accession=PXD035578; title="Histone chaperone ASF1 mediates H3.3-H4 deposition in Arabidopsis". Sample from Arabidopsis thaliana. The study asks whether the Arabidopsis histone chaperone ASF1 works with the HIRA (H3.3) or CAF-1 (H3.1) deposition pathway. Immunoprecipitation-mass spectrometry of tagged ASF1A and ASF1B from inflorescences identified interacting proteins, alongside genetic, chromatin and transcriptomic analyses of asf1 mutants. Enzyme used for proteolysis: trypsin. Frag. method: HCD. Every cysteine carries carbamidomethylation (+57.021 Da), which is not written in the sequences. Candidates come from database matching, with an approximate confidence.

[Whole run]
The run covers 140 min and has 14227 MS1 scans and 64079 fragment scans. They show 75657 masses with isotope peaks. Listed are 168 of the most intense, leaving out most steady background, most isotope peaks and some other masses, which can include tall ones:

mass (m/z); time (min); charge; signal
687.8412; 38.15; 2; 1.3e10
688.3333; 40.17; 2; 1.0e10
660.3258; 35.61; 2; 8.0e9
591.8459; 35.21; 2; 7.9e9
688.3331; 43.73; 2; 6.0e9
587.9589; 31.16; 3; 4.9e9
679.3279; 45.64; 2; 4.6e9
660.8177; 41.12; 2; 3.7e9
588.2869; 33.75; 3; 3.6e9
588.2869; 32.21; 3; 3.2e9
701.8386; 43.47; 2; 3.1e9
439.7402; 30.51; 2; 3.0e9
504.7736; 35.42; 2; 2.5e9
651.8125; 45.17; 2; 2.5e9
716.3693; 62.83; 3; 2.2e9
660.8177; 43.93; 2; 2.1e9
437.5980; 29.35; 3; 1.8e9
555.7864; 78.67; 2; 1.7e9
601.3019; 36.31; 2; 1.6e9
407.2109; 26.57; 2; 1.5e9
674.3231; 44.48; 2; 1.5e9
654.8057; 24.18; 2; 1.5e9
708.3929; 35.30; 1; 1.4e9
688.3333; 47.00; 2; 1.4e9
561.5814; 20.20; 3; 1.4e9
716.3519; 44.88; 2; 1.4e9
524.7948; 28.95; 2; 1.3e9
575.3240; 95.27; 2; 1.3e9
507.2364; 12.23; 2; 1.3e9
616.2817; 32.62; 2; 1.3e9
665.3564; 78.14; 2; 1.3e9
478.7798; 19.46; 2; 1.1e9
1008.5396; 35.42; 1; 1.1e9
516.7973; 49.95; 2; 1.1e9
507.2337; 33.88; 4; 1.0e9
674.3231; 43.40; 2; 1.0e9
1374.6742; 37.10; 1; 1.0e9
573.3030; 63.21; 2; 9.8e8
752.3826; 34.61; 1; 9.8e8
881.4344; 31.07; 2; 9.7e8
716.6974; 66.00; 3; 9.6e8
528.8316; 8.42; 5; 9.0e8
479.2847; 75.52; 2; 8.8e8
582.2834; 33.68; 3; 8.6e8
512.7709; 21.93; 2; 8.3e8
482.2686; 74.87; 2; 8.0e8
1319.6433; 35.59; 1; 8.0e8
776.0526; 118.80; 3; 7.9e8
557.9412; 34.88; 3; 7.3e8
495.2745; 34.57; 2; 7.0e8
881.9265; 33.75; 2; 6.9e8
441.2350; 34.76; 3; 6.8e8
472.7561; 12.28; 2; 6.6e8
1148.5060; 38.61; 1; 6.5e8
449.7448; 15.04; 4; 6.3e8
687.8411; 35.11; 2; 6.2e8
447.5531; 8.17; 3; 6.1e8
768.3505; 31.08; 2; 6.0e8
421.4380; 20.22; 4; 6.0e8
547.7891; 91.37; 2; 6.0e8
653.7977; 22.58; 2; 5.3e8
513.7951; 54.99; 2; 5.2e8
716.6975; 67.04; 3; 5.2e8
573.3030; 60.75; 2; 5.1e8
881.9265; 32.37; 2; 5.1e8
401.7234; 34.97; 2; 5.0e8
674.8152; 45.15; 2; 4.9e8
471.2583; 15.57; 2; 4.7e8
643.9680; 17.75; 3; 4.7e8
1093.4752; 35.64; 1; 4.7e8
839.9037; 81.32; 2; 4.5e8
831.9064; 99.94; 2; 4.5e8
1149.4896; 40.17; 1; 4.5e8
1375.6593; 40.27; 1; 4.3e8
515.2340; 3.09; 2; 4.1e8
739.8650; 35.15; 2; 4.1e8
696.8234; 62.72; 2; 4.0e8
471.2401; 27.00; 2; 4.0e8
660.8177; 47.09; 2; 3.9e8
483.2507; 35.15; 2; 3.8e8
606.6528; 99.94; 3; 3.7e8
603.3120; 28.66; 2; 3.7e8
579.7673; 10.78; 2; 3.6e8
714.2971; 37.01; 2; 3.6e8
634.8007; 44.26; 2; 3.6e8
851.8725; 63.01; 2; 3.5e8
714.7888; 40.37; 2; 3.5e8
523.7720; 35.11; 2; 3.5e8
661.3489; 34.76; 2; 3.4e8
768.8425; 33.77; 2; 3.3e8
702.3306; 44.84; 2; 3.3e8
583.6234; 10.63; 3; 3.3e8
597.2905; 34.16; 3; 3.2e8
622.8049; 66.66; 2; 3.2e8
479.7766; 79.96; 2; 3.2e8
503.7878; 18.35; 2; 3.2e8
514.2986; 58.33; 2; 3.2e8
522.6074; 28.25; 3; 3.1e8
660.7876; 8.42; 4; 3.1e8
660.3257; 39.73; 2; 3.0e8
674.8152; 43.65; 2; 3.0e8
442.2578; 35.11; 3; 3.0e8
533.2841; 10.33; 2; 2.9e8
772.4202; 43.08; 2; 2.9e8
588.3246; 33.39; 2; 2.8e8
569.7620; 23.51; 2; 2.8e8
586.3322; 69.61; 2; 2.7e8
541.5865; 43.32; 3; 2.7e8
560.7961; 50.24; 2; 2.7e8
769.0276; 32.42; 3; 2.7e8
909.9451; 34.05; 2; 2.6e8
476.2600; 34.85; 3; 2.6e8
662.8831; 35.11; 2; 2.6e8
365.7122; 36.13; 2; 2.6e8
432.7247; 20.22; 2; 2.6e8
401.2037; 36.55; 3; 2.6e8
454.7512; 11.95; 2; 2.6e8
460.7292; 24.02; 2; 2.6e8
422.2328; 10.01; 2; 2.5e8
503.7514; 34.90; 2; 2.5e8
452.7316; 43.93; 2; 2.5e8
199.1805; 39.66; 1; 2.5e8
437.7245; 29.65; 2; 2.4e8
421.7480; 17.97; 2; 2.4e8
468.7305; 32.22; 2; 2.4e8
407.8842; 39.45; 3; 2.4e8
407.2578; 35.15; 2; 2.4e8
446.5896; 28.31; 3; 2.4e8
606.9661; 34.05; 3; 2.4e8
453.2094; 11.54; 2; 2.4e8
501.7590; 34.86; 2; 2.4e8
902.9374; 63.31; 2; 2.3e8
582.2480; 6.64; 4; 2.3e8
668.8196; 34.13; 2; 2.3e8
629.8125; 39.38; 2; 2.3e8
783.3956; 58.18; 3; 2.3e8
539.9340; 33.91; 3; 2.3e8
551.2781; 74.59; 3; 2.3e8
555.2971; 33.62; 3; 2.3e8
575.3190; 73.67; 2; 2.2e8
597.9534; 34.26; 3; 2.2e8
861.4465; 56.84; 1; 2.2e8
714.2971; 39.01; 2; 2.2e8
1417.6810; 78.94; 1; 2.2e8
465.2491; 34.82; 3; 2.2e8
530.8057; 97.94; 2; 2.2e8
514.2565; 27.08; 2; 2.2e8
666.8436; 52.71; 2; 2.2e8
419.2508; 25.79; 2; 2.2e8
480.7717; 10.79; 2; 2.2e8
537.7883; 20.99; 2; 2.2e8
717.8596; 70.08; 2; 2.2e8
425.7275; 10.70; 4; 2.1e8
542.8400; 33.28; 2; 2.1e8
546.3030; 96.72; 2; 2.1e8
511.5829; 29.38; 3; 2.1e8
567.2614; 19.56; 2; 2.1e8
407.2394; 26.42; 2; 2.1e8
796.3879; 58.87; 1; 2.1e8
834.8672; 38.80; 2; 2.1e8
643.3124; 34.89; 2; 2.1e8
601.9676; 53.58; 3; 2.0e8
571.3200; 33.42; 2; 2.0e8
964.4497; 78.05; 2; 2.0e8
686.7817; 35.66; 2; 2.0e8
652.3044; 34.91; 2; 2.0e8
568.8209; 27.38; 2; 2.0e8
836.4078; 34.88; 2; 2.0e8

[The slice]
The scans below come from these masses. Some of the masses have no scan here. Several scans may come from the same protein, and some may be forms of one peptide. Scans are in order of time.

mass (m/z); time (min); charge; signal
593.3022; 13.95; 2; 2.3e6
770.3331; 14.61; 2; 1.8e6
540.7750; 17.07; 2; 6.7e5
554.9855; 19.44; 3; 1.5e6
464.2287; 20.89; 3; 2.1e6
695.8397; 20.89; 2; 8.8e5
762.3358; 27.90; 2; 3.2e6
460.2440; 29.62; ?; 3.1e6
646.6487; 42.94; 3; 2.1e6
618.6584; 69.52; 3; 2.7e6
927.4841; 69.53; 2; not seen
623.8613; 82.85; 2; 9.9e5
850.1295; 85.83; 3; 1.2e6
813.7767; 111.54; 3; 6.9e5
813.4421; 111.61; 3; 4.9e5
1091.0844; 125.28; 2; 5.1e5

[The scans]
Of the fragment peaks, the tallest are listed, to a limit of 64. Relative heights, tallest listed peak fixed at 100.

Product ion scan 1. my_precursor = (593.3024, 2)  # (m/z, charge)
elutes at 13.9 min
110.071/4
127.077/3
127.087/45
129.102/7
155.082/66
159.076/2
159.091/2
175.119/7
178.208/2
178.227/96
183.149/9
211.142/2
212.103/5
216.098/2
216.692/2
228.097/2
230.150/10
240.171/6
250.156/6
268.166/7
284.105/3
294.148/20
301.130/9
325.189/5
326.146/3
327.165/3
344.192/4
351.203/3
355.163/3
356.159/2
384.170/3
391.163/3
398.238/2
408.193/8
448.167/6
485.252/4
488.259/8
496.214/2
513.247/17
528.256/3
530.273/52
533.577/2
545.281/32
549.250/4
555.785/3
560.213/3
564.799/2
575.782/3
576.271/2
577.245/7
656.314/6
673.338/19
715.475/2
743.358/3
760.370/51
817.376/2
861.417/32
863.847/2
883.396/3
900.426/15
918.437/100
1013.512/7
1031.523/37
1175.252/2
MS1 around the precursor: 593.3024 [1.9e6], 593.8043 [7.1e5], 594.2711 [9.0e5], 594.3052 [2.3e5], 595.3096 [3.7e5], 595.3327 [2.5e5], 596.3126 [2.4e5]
Candidate: GPLGTSQGGANAR, probability 0.99
Source protein: Transcription initiation factor TFIID subunit 4b (TAF4B, F4K4L7)
Identified fragments:
918.437  y10+
155.082  b2+
760.370  y8+
127.087  a2+
1031.523  y11+
861.417  y9+
545.281  y6+
673.338  y7+
900.426  y10-H2O+
183.149  internal PL-CO
488.259  y5+
268.166  b3+
175.119  y1+
1013.512  y11-H2O+
250.156  b3-H2O+
240.171  a3+
656.314  y7-NH3+
325.189  b4+
528.256  y6-NH3+
555.785  y12-H2O++
216.098  internal SQ
159.076  internal GT
211.142  internal PL

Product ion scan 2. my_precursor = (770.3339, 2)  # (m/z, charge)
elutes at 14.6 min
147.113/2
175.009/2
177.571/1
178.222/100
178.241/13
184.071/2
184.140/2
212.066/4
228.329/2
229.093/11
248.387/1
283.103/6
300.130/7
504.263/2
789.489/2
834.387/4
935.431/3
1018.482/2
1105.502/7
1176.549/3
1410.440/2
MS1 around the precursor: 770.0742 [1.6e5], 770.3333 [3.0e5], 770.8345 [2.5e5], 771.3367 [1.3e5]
Candidate: NNAASM[Oxidation]TSNEDLEK, probability 0.90
Source protein: Transcription initiation factor TFIID subunit 4b (TAF4B, F4K4L7)
Identified fragments:
229.093  b2+
1105.502  y10-CH4SO+
300.130  b3+
283.103  b3-NH3+
212.066  b2-NH3+
834.387  y7+
935.431  y8+
504.263  y4+
147.113  y1+

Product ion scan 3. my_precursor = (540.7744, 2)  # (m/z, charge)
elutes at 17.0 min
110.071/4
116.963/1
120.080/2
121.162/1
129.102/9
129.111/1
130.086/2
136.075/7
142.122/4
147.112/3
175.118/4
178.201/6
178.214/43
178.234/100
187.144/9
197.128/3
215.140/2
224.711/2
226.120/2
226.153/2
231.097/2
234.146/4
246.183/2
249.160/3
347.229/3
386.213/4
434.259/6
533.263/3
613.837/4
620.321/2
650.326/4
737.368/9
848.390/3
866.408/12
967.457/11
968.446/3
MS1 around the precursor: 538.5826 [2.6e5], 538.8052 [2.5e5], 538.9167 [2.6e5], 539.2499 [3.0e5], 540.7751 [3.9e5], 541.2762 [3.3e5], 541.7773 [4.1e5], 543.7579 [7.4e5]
Candidate: ITESSESLSK, probability 0.99
Source protein: Exocyst complex component SEC5B (SEC5B, F4HWE6)
Identified fragments:
866.408  y8+
967.457  y9+
737.368  y7+
129.102  y1-H2O+
187.144  a2+
434.259  y4+
234.146  y2+
650.326  y6+
147.112  y1+
197.128  b2-H2O+
848.390  y8-H2O+
347.229  y3+
215.140  b2+
130.086  y1-NH3+

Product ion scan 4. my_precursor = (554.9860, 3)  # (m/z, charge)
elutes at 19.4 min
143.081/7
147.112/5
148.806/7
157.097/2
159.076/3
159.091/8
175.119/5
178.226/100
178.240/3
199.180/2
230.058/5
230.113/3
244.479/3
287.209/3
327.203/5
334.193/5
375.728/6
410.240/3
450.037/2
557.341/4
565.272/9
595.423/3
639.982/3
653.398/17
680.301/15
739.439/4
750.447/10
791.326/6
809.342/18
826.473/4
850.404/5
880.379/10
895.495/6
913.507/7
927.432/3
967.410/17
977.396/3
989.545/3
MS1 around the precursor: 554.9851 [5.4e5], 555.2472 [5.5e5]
Candidate: KPLETLGSSPPPPSKK, probability 0.90
Source protein: Transcription initiation factor TFIID subunit 4b (TAF4B, F4K4L7)
Identified fragments:
653.398  y6+
750.447  y7+
913.507  b9+
895.495  b9-H2O+
375.728  y7++
147.112  y1+
327.203  y6++
739.439  b7+
826.473  b8+
410.240  y8-H2O++

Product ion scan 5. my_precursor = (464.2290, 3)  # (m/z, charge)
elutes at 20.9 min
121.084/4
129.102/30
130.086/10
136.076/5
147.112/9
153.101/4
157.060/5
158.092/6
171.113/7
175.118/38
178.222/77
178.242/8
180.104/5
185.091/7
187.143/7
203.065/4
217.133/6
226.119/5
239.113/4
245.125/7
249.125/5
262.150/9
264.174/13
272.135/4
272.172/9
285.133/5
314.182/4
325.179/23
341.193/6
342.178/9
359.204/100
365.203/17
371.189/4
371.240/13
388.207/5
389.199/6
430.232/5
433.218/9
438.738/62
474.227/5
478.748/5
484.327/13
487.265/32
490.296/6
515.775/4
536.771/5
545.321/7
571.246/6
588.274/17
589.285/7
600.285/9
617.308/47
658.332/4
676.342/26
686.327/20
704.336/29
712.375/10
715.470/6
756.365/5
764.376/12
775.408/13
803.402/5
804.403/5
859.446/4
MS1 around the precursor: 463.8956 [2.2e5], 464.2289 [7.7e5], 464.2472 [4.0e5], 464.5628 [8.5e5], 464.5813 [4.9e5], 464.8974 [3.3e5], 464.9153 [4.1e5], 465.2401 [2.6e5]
Candidate: FERPSSVNDPSR, probability 0.99
Source protein: Transcription initiation factor TFIID subunit 4b (TAF4B, F4K4L7)
Identified fragments:
359.204  y3+
617.308  b5+
175.118  y1+
704.336  b6+
676.342  a6+
686.327  b6-H2O+
588.274  y5+
775.408  a7+
433.218  b3+
342.178  y3-NH3+
600.285  b5-NH3+
262.150  y2+
245.125  y2-NH3+
341.193  y3-H2O+
571.246  y5-NH3+
158.092  y1-NH3+
804.403  b7+ M+1
474.227  y4+
803.402  b7+
249.125  a2+
756.365  y7-H2O+
180.104  y3++
371.189  internal PSSV

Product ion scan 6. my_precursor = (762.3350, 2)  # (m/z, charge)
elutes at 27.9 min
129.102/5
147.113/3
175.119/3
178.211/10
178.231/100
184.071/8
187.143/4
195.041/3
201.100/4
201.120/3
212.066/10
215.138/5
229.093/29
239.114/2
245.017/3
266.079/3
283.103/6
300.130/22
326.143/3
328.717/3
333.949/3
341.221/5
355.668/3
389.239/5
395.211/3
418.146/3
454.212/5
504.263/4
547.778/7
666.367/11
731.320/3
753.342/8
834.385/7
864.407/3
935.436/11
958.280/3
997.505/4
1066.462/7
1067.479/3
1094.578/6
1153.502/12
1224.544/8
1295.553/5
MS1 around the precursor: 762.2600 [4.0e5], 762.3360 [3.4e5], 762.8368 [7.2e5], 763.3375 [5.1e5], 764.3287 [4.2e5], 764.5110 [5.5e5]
Against scan 2, the neutral mass is about 16.00 Da lighter. The peaks in common include scan 2's b2+, b3+, y1+, y4+, y7+ and y8+.
Candidate: NNAASMTSNEDLEK, probability 0.99
Source protein: Transcription initiation factor TFIID subunit 4b (TAF4B, F4K4L7)
Identified fragments:
229.093  b2+
300.130  b3+
1153.502  y10+
935.436  y8+
212.066  b2-NH3+
1224.544  y11+
834.385  y7+
1066.462  y9+
283.103  b3-NH3+
129.102  y1-H2O+
389.239  y3+
504.263  y4+
201.100  a2+
147.113  y1+

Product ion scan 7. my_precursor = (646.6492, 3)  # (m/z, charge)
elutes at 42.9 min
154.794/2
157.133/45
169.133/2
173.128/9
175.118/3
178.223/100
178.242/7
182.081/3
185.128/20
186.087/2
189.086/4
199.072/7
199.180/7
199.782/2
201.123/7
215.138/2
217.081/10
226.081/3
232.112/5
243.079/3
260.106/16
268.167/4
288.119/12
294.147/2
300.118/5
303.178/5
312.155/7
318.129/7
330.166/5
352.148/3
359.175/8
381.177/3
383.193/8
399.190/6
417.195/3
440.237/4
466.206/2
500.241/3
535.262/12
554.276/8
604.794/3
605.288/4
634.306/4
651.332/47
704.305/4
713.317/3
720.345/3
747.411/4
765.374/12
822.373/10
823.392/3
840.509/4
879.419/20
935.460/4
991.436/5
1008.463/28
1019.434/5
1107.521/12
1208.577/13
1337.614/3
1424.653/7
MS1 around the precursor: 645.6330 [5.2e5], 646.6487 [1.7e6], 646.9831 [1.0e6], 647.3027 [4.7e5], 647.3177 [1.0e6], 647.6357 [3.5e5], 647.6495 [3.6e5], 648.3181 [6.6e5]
Candidate: AIESISETVENNPGGHQR, probability 0.99
Source protein: Exocyst complex component SEC5B (SEC5B, F4HWE6)
Identified fragments:
651.332  y6+
157.133  a2+
1008.463  y9+
879.419  y8+
185.128  b2+
1208.577  y11+
1107.521  y10+
765.374  y7+
217.081  internal ES
173.128  internal SI-CO
383.193  y7++
554.276  y5+
1424.653  y13+
199.072  internal ES-H2O
312.155  internal IES-H2O
201.123  internal SI
318.129  internal SET
991.436  y9-NH3+
300.118  internal SET-H2O
303.178  y2+
330.166  internal IES
189.086  internal ES-CO
634.306  y6-NH3+
440.237  y3+
175.118  y1+
417.195  internal ESIS
604.794  y11++
1337.614  y12+

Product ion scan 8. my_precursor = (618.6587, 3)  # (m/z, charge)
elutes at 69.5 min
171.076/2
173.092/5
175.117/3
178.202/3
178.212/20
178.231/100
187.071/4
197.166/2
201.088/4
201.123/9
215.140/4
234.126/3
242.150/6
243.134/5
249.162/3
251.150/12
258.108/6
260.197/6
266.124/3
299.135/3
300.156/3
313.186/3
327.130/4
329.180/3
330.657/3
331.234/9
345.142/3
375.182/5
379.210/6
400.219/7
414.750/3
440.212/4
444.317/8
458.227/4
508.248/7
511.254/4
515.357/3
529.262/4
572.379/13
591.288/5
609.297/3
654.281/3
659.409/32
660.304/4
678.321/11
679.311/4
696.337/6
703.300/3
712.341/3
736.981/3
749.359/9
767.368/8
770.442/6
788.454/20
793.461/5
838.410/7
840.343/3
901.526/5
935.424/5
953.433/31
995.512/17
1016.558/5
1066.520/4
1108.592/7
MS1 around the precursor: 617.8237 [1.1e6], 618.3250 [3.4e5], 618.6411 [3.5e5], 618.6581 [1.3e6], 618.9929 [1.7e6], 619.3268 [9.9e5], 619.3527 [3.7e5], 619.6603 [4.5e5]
Candidate: IHQETSAADLESGALALK, probability 0.99
Source protein: Exocyst complex component SEC5B (SEC5B, F4HWE6)
Identified fragments:
659.409  y7+
953.433  b9+
788.454  y8+
572.379  y6+
251.150  b2+
678.321  b6-H2O+
331.234  y3+
749.359  b7-H2O+
767.368  b7+
444.317  y4+
508.248  b4+
838.410  b8+
379.210  b3+
696.337  b6+
770.442  y8-H2O+
258.108  internal QE
260.197  y2+
242.150  internal GAL
243.134  internal LE
1016.558  y10+
935.424  b9-H2O+
901.526  y9+
591.288  b5-H2O+
375.182  b7-H2O++
1066.520  b10+
215.140  internal LE-CO
187.071  internal AD
679.311  b6-NH3+
609.297  b5+
345.142  internal SAAD
300.156  internal ADL
329.180  internal SGAL
313.186  internal GALA
515.357  y5+
266.124  internal HQ

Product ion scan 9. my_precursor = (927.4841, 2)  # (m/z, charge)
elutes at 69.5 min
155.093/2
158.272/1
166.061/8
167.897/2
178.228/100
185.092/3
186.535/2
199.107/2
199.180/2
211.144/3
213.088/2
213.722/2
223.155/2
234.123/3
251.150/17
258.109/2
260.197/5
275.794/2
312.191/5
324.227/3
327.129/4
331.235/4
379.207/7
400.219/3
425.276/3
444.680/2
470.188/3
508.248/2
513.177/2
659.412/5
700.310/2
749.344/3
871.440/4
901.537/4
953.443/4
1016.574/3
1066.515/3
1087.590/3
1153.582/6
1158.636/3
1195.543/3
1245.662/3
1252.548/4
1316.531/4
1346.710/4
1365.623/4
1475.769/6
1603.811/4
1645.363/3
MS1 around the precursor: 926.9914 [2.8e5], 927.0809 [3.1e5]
The same neutral mass as scan 8, at another charge and at about the same time. Shared peaks include scan 8's b4+, b9+, b10+, y2+, y3+, y7+, y9+ and y10+.
Candidate: IHQETSAADLESGALALK, probability 0.99
Source protein: Exocyst complex component SEC5B (SEC5B, F4HWE6)
Identified fragments:
251.150  b2+
379.207  b3+
1475.769  y15+
260.197  y2+
659.412  y7+
1346.710  y14+
901.537  y9+
953.443  b9+
331.235  y3+
1603.811  y16+
1245.662  y13+
1158.636  y12+
1087.590  y11+
749.344  b7-H2O+
1016.574  y10+
1195.543  b11+
1066.515  b10+
258.109  internal AAD
508.248  b4+
223.155  a2+

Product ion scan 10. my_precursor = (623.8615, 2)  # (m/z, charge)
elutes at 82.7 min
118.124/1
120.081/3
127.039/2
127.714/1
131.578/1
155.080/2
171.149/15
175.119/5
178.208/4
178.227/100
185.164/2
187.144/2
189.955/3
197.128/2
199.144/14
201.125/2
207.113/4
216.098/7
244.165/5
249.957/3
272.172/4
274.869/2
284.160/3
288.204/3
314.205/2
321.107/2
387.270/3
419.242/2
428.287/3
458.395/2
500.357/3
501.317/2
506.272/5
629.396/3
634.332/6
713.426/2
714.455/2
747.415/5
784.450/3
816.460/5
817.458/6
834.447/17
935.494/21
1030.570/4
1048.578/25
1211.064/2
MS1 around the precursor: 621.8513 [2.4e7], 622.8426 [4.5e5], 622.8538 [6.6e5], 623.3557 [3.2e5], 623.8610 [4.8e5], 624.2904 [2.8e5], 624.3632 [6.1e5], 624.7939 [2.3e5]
Candidate: VVLTSLQSFPR, probability 0.99
Source protein: Exocyst complex component SEC5B (SEC5B, F4HWE6)
Identified fragments:
1048.578  y9+
935.494  y8+
834.447  y7+
171.149  a2+
199.144  b2+
634.332  y5+
506.272  y4+
747.415  y6+
175.119  y1+
272.172  y2+
1030.570  y9-H2O+
120.081  imm F
419.242  y3+
314.205  internal VLT

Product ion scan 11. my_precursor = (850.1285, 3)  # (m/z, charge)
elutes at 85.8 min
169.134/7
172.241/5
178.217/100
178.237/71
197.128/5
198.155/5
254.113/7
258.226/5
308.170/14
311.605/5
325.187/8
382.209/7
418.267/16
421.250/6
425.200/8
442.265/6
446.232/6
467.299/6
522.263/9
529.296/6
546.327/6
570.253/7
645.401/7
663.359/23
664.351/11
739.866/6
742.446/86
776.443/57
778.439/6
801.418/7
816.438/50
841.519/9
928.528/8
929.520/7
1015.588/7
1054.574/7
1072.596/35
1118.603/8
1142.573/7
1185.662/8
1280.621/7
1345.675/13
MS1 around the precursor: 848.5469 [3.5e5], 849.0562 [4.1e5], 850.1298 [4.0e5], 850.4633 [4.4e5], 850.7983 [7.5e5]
Candidate: AVHLNQLPSSASGTLGSSVPVQGLTK, probability 0.99
Source protein: Transcription initiation factor TFIID subunit 4b (TAF4B, F4K4L7)
Identified fragments:
742.446  y7+
776.443  b7+
1072.596  y11+
663.359  b6+
418.267  y4+
308.170  b3+
1345.675  b14-H2O+
841.519  y8+
325.187  internal PVQ
1118.603  b11+
1185.662  y12+
928.528  y9+
645.401  y6+
1015.588  y10+
382.209  internal PVQG
1054.574  y11-H2O+
169.134  internal VP-CO
529.296  y5-NH3+
421.250  b4+
546.327  y5+
197.128  internal VP

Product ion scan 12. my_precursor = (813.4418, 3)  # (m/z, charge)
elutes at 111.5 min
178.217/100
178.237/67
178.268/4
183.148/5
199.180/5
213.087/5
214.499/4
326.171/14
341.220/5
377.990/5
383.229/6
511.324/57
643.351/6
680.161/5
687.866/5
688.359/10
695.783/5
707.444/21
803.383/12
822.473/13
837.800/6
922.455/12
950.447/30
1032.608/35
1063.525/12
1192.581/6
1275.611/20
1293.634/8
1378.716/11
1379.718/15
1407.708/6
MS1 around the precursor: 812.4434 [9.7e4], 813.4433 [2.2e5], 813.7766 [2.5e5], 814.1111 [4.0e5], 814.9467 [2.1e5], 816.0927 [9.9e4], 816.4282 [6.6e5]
Candidate: TRLNSACFIETIPLDPVPPVAK, probability 0.90
Source protein: Exocyst complex component SEC5B (SEC5B, F4HWE6)
Identified fragments:
511.324  y5+
1032.608  y10+
950.447  b8+
707.444  y7+
1275.611  b11-H2O+
326.171  internal PLD
822.473  y8+
803.383  b7+
922.455  a8+
1063.525  b9+
1293.634  b11+
1192.581  b10+
643.351  b6+
213.087  internal DP

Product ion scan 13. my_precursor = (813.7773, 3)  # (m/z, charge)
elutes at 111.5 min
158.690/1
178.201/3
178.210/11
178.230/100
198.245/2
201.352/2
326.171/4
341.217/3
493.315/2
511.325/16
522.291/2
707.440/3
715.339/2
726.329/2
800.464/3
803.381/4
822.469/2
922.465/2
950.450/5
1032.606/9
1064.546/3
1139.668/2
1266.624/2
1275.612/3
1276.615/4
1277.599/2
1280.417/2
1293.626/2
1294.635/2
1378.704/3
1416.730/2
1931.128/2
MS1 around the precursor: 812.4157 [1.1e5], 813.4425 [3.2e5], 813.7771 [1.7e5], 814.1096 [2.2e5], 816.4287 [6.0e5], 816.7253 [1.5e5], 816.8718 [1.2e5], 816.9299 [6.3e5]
Candidate: TRLNSACFIETIPLDPVPPVAK at M+1, probability 0.90
Source protein: Exocyst complex component SEC5B (SEC5B, F4HWE6)
Identified fragments:
511.325  y5+
1032.606  y10+
950.450  b8+
1276.615  b11-H2O+ M+1
326.171  internal PLD
803.381  b7+
1275.612  b11-H2O+
707.440  y7+
1294.635  b11+ M+1
1293.626  b11+
822.469  y8+
522.291  internal PLDPV

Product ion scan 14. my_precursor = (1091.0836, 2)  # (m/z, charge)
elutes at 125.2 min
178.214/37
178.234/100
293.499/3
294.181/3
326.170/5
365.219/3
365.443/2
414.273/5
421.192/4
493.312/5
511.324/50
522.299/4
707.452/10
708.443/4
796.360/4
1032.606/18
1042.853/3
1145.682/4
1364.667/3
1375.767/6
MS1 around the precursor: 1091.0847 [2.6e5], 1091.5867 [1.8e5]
Relative to scan 12, the neutral mass is about 257.15 Da lighter. Recurring here: that scan's y5+, y7+ and y10+.
Candidate: LNSACFIETIPLDPVPPVAK, probability 0.90
Source protein: Exocyst complex component SEC5B (SEC5B, F4HWE6)
Identified fragments:
511.324  y5+
1032.606  y10+
707.452  y7+
1375.767  y13+
326.170  internal PLD
414.273  y4+
421.192  internal CFI
1145.682  y11+
365.219  internal PPVA
294.181  internal PVP

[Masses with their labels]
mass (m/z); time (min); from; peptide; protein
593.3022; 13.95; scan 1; GPLGTSQGGANAR; TAF4B
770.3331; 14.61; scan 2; NNAASM[Oxidation]TSNEDLEK; TAF4B
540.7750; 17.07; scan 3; ITESSESLSK; SEC5B
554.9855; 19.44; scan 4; KPLETLGSSPPPPSKK; TAF4B
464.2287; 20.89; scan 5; FERPSSVNDPSR; TAF4B
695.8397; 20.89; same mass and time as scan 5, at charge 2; FERPSSVNDPSR; TAF4B
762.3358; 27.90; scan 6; NNAASMTSNEDLEK; TAF4B
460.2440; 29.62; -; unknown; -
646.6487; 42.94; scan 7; AIESISETVENNPGGHQR; SEC5B
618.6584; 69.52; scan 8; IHQETSAADLESGALALK; SEC5B
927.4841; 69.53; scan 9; IHQETSAADLESGALALK; SEC5B
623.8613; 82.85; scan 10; VVLTSLQSFPR; SEC5B
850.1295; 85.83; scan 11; AVHLNQLPSSASGTLGSSVPVQGLTK; TAF4B
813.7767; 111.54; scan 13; TRLNSACFIETIPLDPVPPVAK at M+1; SEC5B
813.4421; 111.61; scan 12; TRLNSACFIETIPLDPVPPVAK; SEC5B
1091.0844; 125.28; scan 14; LNSACFIETIPLDPVPPVAK; SEC5B

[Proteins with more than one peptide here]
- Scans 1, 2, 4, 5, 6 and 11: 5 peptides of Transcription initiation factor TFIID subunit 4b (TAF4B, F4K4L7). These scans cover residues 279-304, 380-391, 433-446, 483-495 and 507-522 of its 852 residues.
- Scans 3, 7, 8, 9, 10, 12, 13 and 14: 6 peptides of Exocyst complex component SEC5B (SEC5B, F4HWE6). These scans cover residues 172-182, 203-212, 240-257, 978-995 and 1037-1058 of its 1090 residues.